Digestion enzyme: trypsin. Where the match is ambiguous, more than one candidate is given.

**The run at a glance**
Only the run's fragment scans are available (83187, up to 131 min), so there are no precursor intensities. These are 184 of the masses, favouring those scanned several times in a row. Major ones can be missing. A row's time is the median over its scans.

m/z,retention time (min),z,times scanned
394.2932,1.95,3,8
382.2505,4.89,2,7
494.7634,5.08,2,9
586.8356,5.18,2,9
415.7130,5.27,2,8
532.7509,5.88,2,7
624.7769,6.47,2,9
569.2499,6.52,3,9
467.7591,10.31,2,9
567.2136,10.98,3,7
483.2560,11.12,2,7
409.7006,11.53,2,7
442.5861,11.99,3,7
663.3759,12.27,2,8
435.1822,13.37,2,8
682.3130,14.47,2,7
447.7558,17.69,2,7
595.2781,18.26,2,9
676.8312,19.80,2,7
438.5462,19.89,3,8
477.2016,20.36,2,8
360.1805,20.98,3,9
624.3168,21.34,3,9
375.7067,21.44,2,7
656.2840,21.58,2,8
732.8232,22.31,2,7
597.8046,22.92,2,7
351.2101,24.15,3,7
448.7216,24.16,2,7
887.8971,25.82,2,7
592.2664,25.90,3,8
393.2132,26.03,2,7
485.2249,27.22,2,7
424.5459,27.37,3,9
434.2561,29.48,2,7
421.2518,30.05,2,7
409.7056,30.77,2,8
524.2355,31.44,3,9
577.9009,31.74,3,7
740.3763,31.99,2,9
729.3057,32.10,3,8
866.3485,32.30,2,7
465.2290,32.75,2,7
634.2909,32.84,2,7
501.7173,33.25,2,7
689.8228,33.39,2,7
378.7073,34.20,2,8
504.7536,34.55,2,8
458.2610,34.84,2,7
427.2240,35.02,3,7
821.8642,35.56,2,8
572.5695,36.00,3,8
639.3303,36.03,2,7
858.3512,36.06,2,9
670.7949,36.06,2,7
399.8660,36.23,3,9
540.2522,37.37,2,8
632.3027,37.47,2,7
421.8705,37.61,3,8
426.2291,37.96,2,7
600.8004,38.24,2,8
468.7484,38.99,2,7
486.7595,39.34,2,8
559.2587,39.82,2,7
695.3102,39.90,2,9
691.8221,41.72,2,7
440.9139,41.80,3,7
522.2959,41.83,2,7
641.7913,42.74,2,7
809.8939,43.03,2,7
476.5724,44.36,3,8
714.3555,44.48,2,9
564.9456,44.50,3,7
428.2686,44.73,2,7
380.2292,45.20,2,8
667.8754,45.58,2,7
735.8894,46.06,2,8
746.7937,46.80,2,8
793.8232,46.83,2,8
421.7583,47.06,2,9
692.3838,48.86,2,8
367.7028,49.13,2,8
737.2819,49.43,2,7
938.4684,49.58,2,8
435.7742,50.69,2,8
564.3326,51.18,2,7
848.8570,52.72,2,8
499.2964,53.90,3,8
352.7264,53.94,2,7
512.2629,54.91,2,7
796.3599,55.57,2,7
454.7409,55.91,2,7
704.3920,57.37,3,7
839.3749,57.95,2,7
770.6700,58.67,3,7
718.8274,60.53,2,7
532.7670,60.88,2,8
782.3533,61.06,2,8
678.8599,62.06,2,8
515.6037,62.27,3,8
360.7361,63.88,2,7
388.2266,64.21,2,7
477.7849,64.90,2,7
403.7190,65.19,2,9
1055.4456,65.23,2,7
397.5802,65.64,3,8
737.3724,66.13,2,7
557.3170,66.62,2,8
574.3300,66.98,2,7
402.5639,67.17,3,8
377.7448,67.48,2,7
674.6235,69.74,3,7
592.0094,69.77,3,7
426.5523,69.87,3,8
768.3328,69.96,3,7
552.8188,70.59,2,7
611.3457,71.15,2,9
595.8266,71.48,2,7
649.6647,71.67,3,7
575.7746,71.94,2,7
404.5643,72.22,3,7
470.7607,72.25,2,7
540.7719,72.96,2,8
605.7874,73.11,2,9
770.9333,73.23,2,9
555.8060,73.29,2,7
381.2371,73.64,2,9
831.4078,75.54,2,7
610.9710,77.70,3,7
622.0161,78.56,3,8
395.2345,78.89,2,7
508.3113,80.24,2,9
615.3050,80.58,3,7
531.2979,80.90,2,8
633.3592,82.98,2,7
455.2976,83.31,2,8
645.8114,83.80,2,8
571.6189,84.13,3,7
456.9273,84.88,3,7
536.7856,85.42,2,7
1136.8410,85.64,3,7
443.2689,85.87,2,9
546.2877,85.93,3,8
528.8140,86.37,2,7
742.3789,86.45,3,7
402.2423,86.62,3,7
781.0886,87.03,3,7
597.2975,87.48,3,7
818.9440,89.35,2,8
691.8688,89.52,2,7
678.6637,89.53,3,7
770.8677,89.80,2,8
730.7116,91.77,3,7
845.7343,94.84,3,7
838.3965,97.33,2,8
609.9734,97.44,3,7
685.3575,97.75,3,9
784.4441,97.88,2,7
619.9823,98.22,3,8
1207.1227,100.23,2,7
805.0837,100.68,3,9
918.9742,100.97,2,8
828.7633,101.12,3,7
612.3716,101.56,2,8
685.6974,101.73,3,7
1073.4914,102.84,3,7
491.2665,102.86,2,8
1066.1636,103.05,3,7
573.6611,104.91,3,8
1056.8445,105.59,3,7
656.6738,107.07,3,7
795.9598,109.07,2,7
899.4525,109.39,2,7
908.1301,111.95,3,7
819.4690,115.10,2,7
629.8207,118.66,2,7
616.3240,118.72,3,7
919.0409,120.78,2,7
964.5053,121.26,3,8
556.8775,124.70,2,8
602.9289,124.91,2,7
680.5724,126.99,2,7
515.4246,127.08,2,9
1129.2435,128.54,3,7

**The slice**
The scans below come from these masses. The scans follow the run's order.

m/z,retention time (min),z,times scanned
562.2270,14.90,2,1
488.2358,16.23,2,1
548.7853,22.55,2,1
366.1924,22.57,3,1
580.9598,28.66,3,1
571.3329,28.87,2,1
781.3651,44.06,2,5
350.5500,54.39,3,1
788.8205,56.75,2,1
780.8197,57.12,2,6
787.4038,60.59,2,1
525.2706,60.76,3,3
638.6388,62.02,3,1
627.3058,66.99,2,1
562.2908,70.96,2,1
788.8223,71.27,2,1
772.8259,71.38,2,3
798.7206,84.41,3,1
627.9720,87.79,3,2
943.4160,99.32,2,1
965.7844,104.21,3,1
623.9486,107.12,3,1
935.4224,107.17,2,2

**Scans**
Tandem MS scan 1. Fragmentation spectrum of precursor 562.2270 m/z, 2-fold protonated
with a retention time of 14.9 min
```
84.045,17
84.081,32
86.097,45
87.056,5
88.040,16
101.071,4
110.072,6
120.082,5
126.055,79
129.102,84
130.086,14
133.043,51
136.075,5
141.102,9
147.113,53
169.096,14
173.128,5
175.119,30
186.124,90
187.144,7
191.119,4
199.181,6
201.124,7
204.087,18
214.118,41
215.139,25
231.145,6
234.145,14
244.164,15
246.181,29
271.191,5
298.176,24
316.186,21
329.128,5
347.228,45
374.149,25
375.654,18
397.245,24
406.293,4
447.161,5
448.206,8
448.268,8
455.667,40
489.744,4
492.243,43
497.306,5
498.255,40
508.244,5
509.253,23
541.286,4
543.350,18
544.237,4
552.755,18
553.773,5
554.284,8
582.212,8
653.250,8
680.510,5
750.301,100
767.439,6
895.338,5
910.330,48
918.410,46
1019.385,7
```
ID: NVC[Carbamidomethyl]PAC[Carbamidomethyl]SC[Carbamidomethyl]R
Match probability: 98%
Assignments:
ion	m/z
y1 +R	175.119
y4 +C[Carbamidomethyl]SC[Carbamidomethyl]	582.212
y5 +A	653.250
y6 +P	750.301
y6^2	375.654
y7 +C[Carbamidomethyl]	910.330
y7^2	455.667
b2 +NV	214.118
b3 +C[Carbamidomethyl]	374.149
y7-NH3^2	447.161
a1	87.056
a2	186.124
int. C[Carbamidomethyl]PA	329.128
immonium C(cam)	133.043

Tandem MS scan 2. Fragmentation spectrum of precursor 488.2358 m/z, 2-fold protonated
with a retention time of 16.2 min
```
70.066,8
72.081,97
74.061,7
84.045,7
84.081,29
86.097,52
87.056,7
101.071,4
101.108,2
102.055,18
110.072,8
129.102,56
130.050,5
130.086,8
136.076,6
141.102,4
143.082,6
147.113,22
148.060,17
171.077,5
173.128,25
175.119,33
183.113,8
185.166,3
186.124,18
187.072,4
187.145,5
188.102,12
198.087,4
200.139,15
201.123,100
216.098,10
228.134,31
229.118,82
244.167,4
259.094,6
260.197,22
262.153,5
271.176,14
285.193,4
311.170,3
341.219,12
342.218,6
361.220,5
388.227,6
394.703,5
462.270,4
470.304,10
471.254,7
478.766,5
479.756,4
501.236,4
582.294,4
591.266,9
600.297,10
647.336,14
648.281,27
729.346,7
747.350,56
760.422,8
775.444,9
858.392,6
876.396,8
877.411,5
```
ID: VEVGKGEEE
Match probability: 99%
Assignments:
ion	m/z
y1 +E	148.060
y5	591.266
y6 +G	648.281
y7 +V	747.350
y8 +E	876.396
b2 +VE	229.118
y1-H2O	130.050
y2-H2O	259.094
y7-H2O	729.346
y8-H2O	858.392
a2	201.123
int. GK	186.124
int. GE	187.072
int. VGK	285.193
immonium V	72.081
immonium E-H2O	84.045
immonium K-NH3	84.081
immonium K	101.108
immonium E	102.055

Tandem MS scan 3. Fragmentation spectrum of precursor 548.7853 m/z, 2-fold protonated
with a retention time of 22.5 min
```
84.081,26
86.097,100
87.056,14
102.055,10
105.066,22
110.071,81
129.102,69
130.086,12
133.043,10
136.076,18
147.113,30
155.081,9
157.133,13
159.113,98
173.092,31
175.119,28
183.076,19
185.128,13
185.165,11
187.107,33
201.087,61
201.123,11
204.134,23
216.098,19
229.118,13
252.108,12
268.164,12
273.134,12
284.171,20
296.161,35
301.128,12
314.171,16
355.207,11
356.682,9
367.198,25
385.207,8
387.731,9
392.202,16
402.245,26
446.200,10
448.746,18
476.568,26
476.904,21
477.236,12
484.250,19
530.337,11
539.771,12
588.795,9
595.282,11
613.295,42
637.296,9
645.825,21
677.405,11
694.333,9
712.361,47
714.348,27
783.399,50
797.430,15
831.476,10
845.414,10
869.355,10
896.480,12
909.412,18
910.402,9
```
ID: EALAVEEAHK
Match probability: 99%
Assignments:
ion	m/z
y1 +K	147.113
y2 +H	284.171
y3 +A	355.207
y4 +E	484.250
y5 +E	613.295
y6 +V	712.361
y6^2	356.682
y7 +A	783.399
y7^2	392.202
y8 +L	896.480
y8^2	448.746
b2 +EA	201.087
b3 +L	314.171
b4 +A	385.207
y1-H2O	129.102
y1-NH3	130.086
y5-H2O	595.282
b2-H2O	183.076
b3-H2O	296.161
b4-H2O	367.198
a1	102.055
a2	173.092
int. AL-CO	157.133
int. AL	185.128
int. VE-CO	201.123
int. VE	229.118
immonium K-NH3	84.081
immonium L/I	86.097
immonium H	110.071

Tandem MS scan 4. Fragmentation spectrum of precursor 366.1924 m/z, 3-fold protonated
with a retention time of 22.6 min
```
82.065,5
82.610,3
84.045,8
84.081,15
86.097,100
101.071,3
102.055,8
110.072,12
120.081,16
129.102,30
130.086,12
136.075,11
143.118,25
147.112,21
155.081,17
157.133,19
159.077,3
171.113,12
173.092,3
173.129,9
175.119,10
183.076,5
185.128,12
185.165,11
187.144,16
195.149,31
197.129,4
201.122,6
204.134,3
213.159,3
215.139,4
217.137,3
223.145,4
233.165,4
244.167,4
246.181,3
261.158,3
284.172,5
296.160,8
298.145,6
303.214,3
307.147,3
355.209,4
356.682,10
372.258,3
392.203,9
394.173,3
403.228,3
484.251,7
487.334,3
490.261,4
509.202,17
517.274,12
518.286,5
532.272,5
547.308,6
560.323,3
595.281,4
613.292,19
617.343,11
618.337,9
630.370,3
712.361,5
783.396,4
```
Same neutral mass as scan 3, in a different charge state and at about the same time. Shared peaks include scan 3's y2, y3, y4, y5, y6, y6^2, y7 and y7^2.
ID: EALAVEEAHK
Match probability: 99%
Assignments:
ion	m/z
y1 +K	147.112
y2 +H	284.172
y3 +A	355.209
y4 +E	484.251
y5 +E	613.292
y5^2	307.147
y6 +V	712.361
y6^2	356.682
y7 +A	783.396
y7^2	392.203
y1-H2O	129.102
y1-NH3	130.086
y5-H2O	595.281
y5-H2O^2	298.145
b2-H2O	183.076
b3-H2O	296.160
a1	102.055
a2	173.092
immonium E-H2O	84.045
immonium K-NH3	84.081
immonium L/I	86.097
immonium H	110.072

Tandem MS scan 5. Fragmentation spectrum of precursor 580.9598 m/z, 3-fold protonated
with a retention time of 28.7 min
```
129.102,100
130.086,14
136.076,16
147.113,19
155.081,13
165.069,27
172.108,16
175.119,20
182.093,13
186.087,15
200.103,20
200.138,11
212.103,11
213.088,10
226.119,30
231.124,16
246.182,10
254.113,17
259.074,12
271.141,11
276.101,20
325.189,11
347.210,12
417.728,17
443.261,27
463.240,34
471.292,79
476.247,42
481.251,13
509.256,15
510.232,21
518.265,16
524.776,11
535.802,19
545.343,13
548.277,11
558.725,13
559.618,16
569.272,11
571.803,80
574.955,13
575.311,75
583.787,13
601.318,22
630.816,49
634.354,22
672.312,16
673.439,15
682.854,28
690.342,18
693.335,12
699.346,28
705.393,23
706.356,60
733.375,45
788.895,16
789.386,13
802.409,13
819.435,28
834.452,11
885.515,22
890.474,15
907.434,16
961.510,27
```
ID: GSAKHPDVDKMVEATR
Match probability: 99%
Assignments:
ion	m/z
y1 +R	175.119
y4 +EAT	476.247
y5 +V	575.311
y6 +M	706.356
y7 +K	834.452
y7^2	417.728
y9^2 +VD	524.776
y11^2 +PD	630.816
y12^2 +H	699.346
b5	481.251
b7 +PD	693.335
b9 +VD	907.434
b10^2 +K	518.265
b11^2 +M	583.787
y12-H2O^2	690.342
b5-H2O	463.240
b10-H2O^2	509.256
precursor-H2O^3	574.955
Apparently also in the isolation window: QAAANAYPQVK, 2+, precursor 580.81. Ions: y1 147.113, b2 200.103, y2 246.182, b3 271.141, y4 471.292, y5 634.354, y6 705.393, y7 819.435, y8 890.474, y9 961.510

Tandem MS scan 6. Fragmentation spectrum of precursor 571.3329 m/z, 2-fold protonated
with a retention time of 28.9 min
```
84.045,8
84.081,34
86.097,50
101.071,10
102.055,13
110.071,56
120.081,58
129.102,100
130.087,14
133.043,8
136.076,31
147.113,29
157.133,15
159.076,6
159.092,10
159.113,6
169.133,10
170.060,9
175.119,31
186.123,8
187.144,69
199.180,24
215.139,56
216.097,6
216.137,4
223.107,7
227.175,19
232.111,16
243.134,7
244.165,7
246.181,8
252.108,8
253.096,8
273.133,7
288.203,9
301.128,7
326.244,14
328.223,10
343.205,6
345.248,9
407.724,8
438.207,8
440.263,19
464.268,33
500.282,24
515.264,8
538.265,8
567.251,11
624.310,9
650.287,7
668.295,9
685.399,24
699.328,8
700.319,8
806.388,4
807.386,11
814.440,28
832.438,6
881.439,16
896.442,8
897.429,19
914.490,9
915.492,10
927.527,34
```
ID: TILEGKPVER
Match probability: 95%
Assignments:
ion	m/z
y1 +R	175.119
y4 +PVE	500.282
y6 +GK	685.399
y6^2	343.205
y7 +E	814.440
y7^2	407.724
y8 +L	927.527
y8^2	464.268
b2 +TI	215.139
b3 +L	328.223
a2	187.144
immonium E-H2O	84.045
immonium K-NH3	84.081
immonium L/I	86.097
immonium E	102.055
Apparently also in the isolation window: HNSVETFDEYNTKK, 3+, precursor 571.27. Ions: y1 147.113, b2 252.108, b4 438.207, b5 567.251, b6 668.295, y7 897.429

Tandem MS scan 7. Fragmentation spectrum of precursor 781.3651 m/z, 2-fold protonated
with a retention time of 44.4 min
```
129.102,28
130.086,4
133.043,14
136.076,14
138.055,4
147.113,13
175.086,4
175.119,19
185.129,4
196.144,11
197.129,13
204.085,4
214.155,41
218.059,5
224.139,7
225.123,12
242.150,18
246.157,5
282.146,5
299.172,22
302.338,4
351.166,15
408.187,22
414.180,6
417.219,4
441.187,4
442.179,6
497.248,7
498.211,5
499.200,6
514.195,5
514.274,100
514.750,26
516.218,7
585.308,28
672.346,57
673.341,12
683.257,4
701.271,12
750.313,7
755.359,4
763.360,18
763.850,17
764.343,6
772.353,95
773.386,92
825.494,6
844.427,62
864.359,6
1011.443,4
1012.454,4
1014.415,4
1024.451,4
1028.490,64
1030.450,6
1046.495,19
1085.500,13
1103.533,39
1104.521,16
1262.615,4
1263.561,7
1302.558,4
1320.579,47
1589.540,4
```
ID: unidentified

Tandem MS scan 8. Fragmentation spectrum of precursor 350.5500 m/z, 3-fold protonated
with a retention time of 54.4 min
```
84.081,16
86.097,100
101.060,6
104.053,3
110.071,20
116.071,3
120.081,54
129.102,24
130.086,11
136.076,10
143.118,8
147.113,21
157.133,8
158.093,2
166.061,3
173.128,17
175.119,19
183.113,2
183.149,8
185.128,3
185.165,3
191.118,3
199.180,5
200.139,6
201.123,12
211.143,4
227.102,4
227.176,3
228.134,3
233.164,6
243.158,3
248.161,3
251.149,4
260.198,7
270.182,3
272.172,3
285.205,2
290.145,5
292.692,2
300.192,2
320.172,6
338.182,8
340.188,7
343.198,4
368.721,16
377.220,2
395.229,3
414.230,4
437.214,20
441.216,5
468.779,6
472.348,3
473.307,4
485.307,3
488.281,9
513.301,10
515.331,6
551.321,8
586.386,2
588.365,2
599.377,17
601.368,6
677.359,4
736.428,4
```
ID: LSIHPEIIK
Match probability: 99%
Assignments:
ion	m/z
y1 +K	147.113
y2 +I	260.198
y5 +PEI	599.377
y5^2	300.192
y6 +H	736.428
y6^2	368.721
y8^2 +SI	468.779
b2 +LS	201.123
b6	677.359
y1-H2O	129.102
y1-NH3	130.086
b2-H2O	183.113
a2	173.128
int. II-CO	199.180
int. PE	227.102
int. II	227.176
int. IH	251.149
int. SIH-H2O	320.172
int. SIH	338.182
int. PEI	340.188
immonium K-NH3	84.081
immonium L/I	86.097
immonium H	110.071

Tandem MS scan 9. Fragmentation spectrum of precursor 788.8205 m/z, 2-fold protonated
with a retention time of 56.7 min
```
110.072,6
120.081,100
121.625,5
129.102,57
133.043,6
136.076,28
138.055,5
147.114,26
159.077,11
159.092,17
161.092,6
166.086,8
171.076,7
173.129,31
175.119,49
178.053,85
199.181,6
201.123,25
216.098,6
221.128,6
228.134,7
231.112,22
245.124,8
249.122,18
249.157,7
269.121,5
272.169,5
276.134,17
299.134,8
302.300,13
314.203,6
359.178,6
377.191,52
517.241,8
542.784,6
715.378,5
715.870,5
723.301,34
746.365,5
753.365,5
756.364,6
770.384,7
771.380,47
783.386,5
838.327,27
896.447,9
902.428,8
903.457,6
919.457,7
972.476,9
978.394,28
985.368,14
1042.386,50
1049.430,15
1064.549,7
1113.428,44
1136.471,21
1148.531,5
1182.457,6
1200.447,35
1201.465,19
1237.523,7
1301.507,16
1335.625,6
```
ID: GAFTSAGM[Oxidation]DGSSDW[Oxidation]R
Match probability: 90%
Assignments:
ion	m/z
y1 +R	175.119
y2 +W[Oxidation]	377.191
y6	723.301
y7 +D	838.327
y8 +M[Oxidation]	985.368
y9 +G	1042.386
y10 +A	1113.428
y12 +TS	1301.507
b3 +GAF	276.134
b13	1200.447
y9-CH4SO	978.394
y10-CH4SO	1049.430
b6-H2O	517.241
int. SA	159.077
int. SAG	216.098
int. FT-CO	221.128
int. FT-H2O	231.112
int. FT	249.122
immonium F	120.081
immonium W	159.092

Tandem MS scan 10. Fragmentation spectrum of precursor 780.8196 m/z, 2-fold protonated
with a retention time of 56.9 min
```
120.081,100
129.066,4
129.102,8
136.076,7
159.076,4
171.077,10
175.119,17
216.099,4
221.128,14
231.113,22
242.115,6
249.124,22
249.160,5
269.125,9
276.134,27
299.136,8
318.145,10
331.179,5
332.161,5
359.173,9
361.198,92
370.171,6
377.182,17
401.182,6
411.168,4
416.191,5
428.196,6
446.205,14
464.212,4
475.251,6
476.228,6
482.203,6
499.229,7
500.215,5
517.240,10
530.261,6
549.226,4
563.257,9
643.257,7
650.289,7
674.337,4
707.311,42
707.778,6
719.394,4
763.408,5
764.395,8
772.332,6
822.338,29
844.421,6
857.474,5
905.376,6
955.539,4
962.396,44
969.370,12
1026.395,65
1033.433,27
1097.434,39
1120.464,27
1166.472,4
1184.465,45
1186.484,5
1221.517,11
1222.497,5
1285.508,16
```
Compared with scan 9, this peptide measures about 16.00 Da lighter. The peaks in common include scan 9's b3 and y1. Shifted by that mass: scan 9's y2 to 361.198, y6 to 707.311, y7 to 822.338, y8 to 969.370, y9 to 1026.395.
ID: GAFTSAGM[Oxidation]DGSSDWR
Match probability: 99%
Assignments:
ion	m/z
y1 +R	175.119
y2 +W	361.198
y3 +D	476.228
y4 +S	563.257
y5 +S	650.289
y6 +G	707.311
y7 +D	822.338
y8 +M[Oxidation]	969.370
y9 +G	1026.395
y10 +A	1097.434
y11 +S	1184.465
y12 +T	1285.508
y12^2	643.257
b2 +GA	129.066
b3 +F	276.134
b4 +T	377.182
b5 +S	464.212
y8-CH4SO	905.376
y9-CH4SO	962.396
y10-CH4SO	1033.433
y11-CH4SO	1120.464
y12-CH4SO	1221.517
b4-H2O	359.173
b5-H2O	446.205
b6-H2O	517.240
int. SA	159.076
int. SAG	216.099
int. FT-CO	221.128
int. FT-H2O	231.113
int. FT	249.124
immonium F	120.081

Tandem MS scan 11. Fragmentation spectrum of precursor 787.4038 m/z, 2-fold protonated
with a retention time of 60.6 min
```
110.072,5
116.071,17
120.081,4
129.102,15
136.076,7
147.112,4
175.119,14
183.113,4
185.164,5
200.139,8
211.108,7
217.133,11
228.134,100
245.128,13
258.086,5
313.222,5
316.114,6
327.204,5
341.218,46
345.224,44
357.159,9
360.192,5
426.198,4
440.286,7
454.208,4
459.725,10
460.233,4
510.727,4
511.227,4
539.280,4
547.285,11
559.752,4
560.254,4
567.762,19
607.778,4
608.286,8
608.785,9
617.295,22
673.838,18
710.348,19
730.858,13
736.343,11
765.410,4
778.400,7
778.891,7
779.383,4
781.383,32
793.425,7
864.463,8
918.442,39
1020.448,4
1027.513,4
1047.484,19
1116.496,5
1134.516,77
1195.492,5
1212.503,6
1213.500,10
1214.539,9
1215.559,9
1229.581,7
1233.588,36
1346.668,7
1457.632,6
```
ID: LNIVSEHAYSDGLR
Match probability: 99%
Assignments:
ion	m/z
y1 +R	175.119
y3 +GL	345.224
y5 +SD	547.285
y6 +Y	710.348
y7 +A	781.383
y8 +H	918.442
y8^2	459.725
y9 +E	1047.484
y10 +S	1134.516
y10^2	567.762
y11 +V	1233.588
y11^2	617.295
y12 +I	1346.668
y12^2	673.838
y13^2 +N	730.858
b2 +LN	228.134
b3 +I	341.218
b4 +V	440.286
b7 +SEH	793.425
b8 +A	864.463
b9 +Y	1027.513
b11 +SD	1229.581
y10-H2O	1116.496
y11-H2O^2	608.286
y11-NH3^2	608.785
b2-NH3	211.108
a2	200.139
a3	313.222
precursor-H2O^2	778.400
precursor-NH3^2	778.891
int. NIV	327.204
immonium H	110.072
immonium Y	136.076

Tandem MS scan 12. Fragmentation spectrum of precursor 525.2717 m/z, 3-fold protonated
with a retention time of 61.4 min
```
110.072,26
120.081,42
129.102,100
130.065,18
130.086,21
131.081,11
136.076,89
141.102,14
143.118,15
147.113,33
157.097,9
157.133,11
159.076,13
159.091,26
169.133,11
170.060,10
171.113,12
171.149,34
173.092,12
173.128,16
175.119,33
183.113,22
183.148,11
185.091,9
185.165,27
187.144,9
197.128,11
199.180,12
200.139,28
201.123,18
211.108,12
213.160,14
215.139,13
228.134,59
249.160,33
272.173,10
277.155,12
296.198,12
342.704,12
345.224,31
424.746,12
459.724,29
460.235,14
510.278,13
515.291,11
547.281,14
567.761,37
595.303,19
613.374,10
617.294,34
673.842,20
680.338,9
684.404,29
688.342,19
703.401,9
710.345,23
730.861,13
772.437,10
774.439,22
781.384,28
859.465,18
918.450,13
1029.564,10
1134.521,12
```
Same neutral mass as scan 11, at another charge. Shared peaks include that scan's y7, y8, y8^2, y10, y10^2, y11^2, y12^2 and y13^2.
ID: LNIVSEHAYSDGLR
Match probability: 99%
Assignments:
ion	m/z
y1 +R	175.119
y3 +GL	345.224
y5 +SD	547.281
y6 +Y	710.345
y7 +A	781.384
y8 +H	918.450
y8^2	459.724
y10 +SE	1134.521
y10^2	567.761
y11^2 +V	617.294
y12^2 +I	673.842
y13^2 +N	730.861
b2 +LN	228.134
b2-NH3	211.108
a2	200.139
immonium H	110.072
immonium Y	136.076

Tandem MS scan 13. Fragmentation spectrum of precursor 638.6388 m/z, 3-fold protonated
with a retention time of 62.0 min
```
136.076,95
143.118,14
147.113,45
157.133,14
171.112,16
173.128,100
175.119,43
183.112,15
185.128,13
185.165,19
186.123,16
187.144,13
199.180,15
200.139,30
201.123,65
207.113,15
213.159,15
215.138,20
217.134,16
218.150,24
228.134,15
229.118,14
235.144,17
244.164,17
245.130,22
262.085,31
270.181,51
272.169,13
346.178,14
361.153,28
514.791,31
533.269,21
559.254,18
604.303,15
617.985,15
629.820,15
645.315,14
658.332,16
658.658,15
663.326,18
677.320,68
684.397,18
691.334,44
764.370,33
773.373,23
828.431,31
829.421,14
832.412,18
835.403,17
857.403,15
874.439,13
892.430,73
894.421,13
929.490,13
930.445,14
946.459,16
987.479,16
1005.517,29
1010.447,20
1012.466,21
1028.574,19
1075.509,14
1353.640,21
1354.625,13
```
ID: SLM[Oxidation]NVPFVTGDKEM[Oxidation]DAK
Match probability: 90%
Assignments:
ion	m/z
y1 +K	147.113
y2 +A	218.150
y9	1010.447
y12 +PFV	1353.640
y12^2	677.320
y15^2 +M[Oxidation]NV	857.403
b2 +SL	201.123
b6	658.332
b9 +FVT	1005.517
y2-H2O	200.139
b2-H2O	183.112
a2	173.128
int. M[Oxidation]NV	361.153

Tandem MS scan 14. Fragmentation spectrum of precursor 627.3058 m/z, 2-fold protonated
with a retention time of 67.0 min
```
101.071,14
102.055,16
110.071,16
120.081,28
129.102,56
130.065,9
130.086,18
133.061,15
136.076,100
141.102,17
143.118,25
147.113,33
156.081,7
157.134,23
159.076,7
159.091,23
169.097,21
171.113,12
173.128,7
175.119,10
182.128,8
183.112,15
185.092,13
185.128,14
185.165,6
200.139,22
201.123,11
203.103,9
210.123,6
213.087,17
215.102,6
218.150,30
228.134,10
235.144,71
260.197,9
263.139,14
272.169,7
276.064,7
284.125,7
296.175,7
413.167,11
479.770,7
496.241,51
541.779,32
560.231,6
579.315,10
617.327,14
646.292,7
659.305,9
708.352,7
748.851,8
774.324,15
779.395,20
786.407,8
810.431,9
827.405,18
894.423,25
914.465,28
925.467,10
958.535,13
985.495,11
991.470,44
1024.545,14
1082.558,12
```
ID: VYPDAEFVDAK
Match probability: 99%
Assignments:
ion	m/z
y1 +K	147.113
y2 +A	218.150
y5 +FVD	579.315
y6 +E	708.352
y7 +A	779.395
y8 +D	894.423
y9 +P	991.470
y9^2	496.241
b2 +VY	263.139
y1-H2O	129.102
y1-NH3	130.086
y2-H2O	200.139
y2-NH3	201.123
a2	235.144
int. PD-CO	185.092
int. PD	213.087
int. VD	215.102
int. PDA	284.125
int. PDAE	413.167
int. PDAEF	560.231
int. PDAEFV	659.305
immonium E	102.055
immonium F	120.081
immonium Y	136.076

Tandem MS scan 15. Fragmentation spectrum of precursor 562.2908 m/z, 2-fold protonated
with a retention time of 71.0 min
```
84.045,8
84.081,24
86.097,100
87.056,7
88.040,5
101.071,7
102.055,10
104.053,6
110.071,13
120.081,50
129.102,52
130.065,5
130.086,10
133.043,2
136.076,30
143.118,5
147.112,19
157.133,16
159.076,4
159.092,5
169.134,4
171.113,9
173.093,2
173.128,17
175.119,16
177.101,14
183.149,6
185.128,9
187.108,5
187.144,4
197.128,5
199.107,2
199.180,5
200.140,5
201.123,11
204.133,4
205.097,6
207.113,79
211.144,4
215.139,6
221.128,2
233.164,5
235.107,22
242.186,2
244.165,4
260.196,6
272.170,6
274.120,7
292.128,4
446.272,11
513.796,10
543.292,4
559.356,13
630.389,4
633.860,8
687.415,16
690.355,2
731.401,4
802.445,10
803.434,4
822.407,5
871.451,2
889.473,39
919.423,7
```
ID: SFSDGALSIAR
Match probability: 99%
Assignments:
ion	m/z
y1 +R	175.119
y4 +SIA	446.272
y5 +L	559.356
y6 +A	630.389
y7 +G	687.415
y8 +D	802.445
y9 +S	889.473
b2 +SF	235.107
a2	207.113
int. AL-CO	157.133
int. LS-CO	173.128
int. AL	185.128
int. LS	201.123
immonium L/I	86.097
immonium D	88.040
immonium F	120.081

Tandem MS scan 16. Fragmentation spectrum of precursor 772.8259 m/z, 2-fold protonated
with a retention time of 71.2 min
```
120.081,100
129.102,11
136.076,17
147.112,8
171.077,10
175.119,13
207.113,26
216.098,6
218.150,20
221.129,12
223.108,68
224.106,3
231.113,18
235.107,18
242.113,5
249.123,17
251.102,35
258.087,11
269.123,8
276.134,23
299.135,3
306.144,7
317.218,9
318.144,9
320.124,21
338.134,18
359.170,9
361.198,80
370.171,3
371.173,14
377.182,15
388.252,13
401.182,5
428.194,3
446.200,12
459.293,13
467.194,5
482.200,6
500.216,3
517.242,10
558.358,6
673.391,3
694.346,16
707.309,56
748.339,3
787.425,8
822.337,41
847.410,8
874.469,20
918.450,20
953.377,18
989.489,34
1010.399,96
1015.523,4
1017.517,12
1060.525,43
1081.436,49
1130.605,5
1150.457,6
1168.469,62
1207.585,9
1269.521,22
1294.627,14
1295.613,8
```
Against scan 10, this peptide measures about 15.99 Da lighter. Recurring here: scan 10's b3, b4, y1, y2, y6 and y7. Shifted by that mass: scan 10's y8 to 953.377, y9 to 1010.399, y10 to 1081.436, y11 to 1168.469, y12 to 1269.521.
ID: GAFTSAGMDGSSDWR
Match probability: 99%
Assignments:
ion	m/z
y1 +R	175.119
y2 +W	361.198
y6	707.309
y7 +D	822.337
y8 +M	953.377
y9 +G	1010.399
y10 +A	1081.436
y11 +S	1168.469
y12 +T	1269.521
b3 +GAF	276.134
b4 +T	377.182
y11-H2O	1150.457
b4-H2O	359.170
b5-H2O	446.200
b6-H2O	517.242
int. SAG	216.098
int. FT-CO	221.129
int. FT-H2O	231.113
int. FT	249.123
immonium F	120.081

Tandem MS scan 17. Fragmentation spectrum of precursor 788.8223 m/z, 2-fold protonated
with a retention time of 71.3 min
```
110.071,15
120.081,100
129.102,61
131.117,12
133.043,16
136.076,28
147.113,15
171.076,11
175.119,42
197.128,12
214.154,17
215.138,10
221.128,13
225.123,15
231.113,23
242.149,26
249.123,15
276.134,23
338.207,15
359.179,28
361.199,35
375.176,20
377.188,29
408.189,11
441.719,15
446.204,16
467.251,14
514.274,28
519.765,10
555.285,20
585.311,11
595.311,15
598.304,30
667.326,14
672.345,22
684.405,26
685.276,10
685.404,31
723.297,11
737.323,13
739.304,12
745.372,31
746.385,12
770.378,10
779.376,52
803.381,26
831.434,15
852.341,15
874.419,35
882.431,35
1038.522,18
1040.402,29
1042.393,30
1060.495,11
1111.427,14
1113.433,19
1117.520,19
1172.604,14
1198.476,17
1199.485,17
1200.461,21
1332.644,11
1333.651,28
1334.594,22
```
ID: no peptide assigned

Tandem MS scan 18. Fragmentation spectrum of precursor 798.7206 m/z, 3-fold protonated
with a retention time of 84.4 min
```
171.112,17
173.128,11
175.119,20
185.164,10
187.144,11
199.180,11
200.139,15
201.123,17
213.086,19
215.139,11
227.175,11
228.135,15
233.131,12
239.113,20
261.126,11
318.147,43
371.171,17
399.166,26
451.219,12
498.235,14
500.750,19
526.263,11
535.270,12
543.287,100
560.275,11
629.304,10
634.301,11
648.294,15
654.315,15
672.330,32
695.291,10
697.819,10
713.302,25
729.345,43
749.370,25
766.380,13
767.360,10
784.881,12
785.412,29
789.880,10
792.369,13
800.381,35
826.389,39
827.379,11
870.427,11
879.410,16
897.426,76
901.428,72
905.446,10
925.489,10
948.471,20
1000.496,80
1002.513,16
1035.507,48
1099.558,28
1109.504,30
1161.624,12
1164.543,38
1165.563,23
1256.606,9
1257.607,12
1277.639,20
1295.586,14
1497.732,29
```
ID: HTC[Carbamidomethyl]GGSLIAPDWVVTAGHC[Carbamidomethyl]ISR
Match probability: 99%
Assignments:
ion	m/z
y1 +R	175.119
y4 +C[Carbamidomethyl]IS	535.270
y5 +H	672.330
y6 +G	729.345
y7 +A	800.381
y8 +T	901.428
y8^2	451.219
y9 +V	1000.496
y9^2	500.750
y10 +V	1099.558
y13 +PDW	1497.732
y13^2	749.370
y14^2 +A	784.881
b2 +HT	239.113
b7	713.302
b8 +I	826.389
b9 +A	897.426
b11 +PD	1109.504
b12 +W	1295.586
b12^2	648.294
b13^2 +V	697.819
y5-H2O	654.315
b7-H2O	695.291
b9-H2O	879.410
int. SL-CO	173.128
int. LI-CO	199.180
int. SL	201.123
int. PD	213.086
int. LI	227.175
int. PDW	399.166
int. PDWV	498.235

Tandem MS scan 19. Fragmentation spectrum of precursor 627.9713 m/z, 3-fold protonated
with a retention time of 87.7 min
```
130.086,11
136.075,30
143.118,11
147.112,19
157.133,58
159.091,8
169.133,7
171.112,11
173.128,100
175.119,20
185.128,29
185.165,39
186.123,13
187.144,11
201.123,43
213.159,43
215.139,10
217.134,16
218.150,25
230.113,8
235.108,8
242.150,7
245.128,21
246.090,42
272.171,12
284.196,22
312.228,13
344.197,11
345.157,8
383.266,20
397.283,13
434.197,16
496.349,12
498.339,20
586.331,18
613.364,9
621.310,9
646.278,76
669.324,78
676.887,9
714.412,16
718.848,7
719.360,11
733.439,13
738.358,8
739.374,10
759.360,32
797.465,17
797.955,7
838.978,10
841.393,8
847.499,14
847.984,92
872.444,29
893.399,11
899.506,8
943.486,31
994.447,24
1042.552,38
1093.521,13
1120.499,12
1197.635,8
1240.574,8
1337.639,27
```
Against scan 13, this peptide measures about 32.00 Da lighter. Recurring here: that scan's b2, y1 and y2. Shifted by that mass, divided by the ion's charge: scan 13's y15^2 to 841.393.
ID: SLMNVPFVTGDKEMDAK
Match probability: 90%
Assignments:
ion	m/z
y1 +K	147.112
y2 +A	218.150
y8	893.399
y9 +T	994.447
y10 +V	1093.521
y11 +F	1240.574
y12 +P	1337.639
y12^2	669.324
y13^2 +V	718.848
y15^2 +MN	841.393
b2 +SL	201.123
y1-NH3	130.086
a2	173.128
int. VPF	344.197
int. MNV	345.157

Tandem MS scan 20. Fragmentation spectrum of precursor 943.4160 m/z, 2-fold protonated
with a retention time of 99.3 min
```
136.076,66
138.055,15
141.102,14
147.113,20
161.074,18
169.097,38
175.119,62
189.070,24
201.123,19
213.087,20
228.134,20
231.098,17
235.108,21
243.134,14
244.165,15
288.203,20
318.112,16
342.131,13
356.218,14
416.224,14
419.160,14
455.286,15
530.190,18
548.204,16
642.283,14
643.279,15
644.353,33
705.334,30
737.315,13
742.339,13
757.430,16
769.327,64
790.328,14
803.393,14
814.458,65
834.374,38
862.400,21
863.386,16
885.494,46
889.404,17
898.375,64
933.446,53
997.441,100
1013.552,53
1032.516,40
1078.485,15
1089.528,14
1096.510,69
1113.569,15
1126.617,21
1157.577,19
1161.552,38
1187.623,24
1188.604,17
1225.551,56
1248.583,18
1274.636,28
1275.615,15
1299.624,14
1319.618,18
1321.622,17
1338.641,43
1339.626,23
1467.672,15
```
ID: GMETELEVVEGM[Oxidation]QFDR
Match probability: 99%
Assignments:
ion	m/z
y1 +R	175.119
y6	769.327
y7 +E	898.375
y8 +V	997.441
y9 +V	1096.510
y10 +E	1225.551
y11 +L	1338.641
y12 +E	1467.672
b2 +GM	189.070
b3 +E	318.112
b4 +T	419.160
b5 +E	548.204
b7 +LE	790.328
b8 +V	889.404
y6-CH4SO	705.334
y7-CH4SO	834.374
y8-CH4SO	933.446
y9-CH4SO	1032.516
y9-H2O	1078.485
y10-CH4SO	1161.552
y11-CH4SO	1274.636
y11-NH3	1321.622
b5-H2O	530.190
b6-H2O	643.279
a2	161.074

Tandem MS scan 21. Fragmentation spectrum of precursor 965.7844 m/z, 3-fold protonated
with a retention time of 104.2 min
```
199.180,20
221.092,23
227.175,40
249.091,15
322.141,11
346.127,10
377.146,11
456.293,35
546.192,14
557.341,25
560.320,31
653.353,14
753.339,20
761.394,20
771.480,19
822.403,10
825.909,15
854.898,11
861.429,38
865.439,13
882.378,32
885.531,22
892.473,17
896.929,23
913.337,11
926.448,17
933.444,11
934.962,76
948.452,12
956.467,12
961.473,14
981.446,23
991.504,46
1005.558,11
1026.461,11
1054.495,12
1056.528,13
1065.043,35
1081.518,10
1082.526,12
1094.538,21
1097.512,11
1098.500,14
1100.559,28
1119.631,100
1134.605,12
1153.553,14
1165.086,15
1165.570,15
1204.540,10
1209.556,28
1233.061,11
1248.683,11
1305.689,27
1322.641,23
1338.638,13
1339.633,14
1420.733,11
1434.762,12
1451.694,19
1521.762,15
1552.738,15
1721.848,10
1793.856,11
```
ID: GYTDEEAFIFAETDGEPHNTITPIAR selected as M+1
Match probability: 99%
Assignments:
ion	m/z
y4	456.293
y5 +T	557.341
y7 +TI	771.480
y8 +N	885.531
y10 +PH	1119.631
y10^2	560.320
y11 +E	1248.683
y12 +G	1305.689
y12^2	653.353
y13 +D	1420.733
y14 +T	1521.762
y14^2	761.394
y15^2 +E	825.909
y16 +A	1721.848
y16^2	861.429
y17^2 +F	934.962
y18^2 +I	991.504
y19^2 +F	1065.043
y20^2 +A	1100.559
y21^2 +E	1165.086
b2 +GY	221.092
b3 +T	322.141
b9	1026.461
y9-NH3	1005.558
y17-NH3^2	926.448
y19-NH3^2	1056.528
int. TDE	346.127

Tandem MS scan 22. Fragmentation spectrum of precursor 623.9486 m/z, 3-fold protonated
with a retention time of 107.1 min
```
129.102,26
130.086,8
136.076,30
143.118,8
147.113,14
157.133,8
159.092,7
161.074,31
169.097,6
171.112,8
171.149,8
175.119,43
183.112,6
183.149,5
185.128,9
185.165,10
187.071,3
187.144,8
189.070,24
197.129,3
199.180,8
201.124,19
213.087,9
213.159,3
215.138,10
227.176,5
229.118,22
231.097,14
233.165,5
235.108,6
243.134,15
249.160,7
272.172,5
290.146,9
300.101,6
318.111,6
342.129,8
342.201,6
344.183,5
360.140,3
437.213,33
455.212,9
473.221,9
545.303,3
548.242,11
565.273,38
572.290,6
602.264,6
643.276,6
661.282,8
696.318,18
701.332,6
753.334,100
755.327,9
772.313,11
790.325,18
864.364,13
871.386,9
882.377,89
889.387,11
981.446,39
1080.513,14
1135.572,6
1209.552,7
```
Compared with scan 20, the neutral mass is about 15.99 Da lighter. The peaks in common include that scan's b2, b3, b7 and y1. Moved by the same mass: that scan's y6 to 753.334, y7 to 882.377, y8 to 981.446, y9 to 1080.513, y10 to 1209.552.
ID: GMETELEVVEGMQFDR
Match probability: 99%
Assignments:
ion	m/z
y1 +R	175.119
y2 +D	290.146
y3 +F	437.213
y4 +Q	565.273
y5 +M	696.318
y6 +G	753.334
y7 +E	882.377
y8 +V	981.446
y9 +V	1080.513
y10 +E	1209.552
b2 +GM	189.070
b3 +E	318.111
b6 +TEL	661.282
b7 +E	790.325
y4-NH3	548.242
y7-H2O	864.364
b3-H2O	300.101
b6-H2O	643.276
b7-H2O	772.313
b8-H2O	871.386
a2	161.074
int. EG	187.071
int. EV-CO	201.124
int. ET-H2O	213.087
int. EL-CO	215.138
int. EV	229.118
int. ET	231.097
int. EL	243.134
int. ETE-H2O	342.129
int. LEV	342.201
int. TEL	344.183
int. ETE	360.140
int. ETEL	473.221

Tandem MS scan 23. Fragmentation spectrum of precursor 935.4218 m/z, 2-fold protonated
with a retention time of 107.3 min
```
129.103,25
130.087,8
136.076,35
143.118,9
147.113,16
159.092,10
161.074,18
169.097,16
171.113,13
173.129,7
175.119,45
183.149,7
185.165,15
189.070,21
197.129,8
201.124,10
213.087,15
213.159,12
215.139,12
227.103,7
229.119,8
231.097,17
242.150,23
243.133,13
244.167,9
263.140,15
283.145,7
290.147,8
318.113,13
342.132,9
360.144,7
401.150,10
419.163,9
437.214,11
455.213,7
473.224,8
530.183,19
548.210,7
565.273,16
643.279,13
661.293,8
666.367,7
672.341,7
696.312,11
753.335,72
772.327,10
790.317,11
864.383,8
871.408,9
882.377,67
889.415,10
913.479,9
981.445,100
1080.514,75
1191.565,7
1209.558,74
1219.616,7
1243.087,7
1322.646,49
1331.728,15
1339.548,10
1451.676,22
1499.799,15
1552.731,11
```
Same neutral mass as scan 22, in a different charge state and at about the same time. The peaks in common include that scan's y3, y4, y5, y6, y7, y8, y9 and y10.
ID: GMETELEVVEGMQFDR
Match probability: 99%
Assignments:
ion	m/z
y1 +R	175.119
y2 +D	290.147
y3 +F	437.214
y4 +Q	565.273
y5 +M	696.312
y6 +G	753.335
y7 +E	882.377
y8 +V	981.445
y9 +V	1080.514
y10 +E	1209.558
y11 +L	1322.646
y12 +E	1451.676
y13 +T	1552.731
b2 +GM	189.070
b3 +E	318.113
b4 +T	419.163
b6 +EL	661.293
b4-H2O	401.150
b6-H2O	643.279
a2	161.074
int. EV-CO	201.124
int. ET-H2O	213.087
int. EL-CO	215.139
int. EV	229.119
int. ET	231.097
int. EL	243.133
int. ETEL	473.224

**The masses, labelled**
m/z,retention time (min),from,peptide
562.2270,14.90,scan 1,NVC[Carbamidomethyl]PAC[Carbamidomethyl]SC[Carbamidomethyl]R
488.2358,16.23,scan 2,VEVGKGEEE
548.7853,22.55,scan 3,EALAVEEAHK
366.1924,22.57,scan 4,EALAVEEAHK
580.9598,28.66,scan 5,GSAKHPDVDKMVEATR
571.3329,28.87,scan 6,TILEGKPVER
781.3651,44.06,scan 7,not assigned
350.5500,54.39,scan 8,LSIHPEIIK
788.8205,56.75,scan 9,GAFTSAGM[Oxidation]DGSSDW[Oxidation]R
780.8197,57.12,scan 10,GAFTSAGM[Oxidation]DGSSDWR
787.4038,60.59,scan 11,LNIVSEHAYSDGLR
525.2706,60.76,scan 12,LNIVSEHAYSDGLR
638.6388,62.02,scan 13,SLM[Oxidation]NVPFVTGDKEM[Oxidation]DAK
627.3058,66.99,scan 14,VYPDAEFVDAK
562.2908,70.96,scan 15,SFSDGALSIAR
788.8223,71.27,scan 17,not assigned
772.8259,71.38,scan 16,GAFTSAGMDGSSDWR
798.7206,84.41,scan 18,HTC[Carbamidomethyl]GGSLIAPDWVVTAGHC[Carbamidomethyl]ISR
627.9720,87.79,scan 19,SLMNVPFVTGDKEMDAK
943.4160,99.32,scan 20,GMETELEVVEGM[Oxidation]QFDR
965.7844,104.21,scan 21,GYTDEEAFIFAETDGEPHNTITPIAR selected as M+1
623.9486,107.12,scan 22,GMETELEVVEGMQFDR
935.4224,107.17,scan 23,GMETELEVVEGMQFDR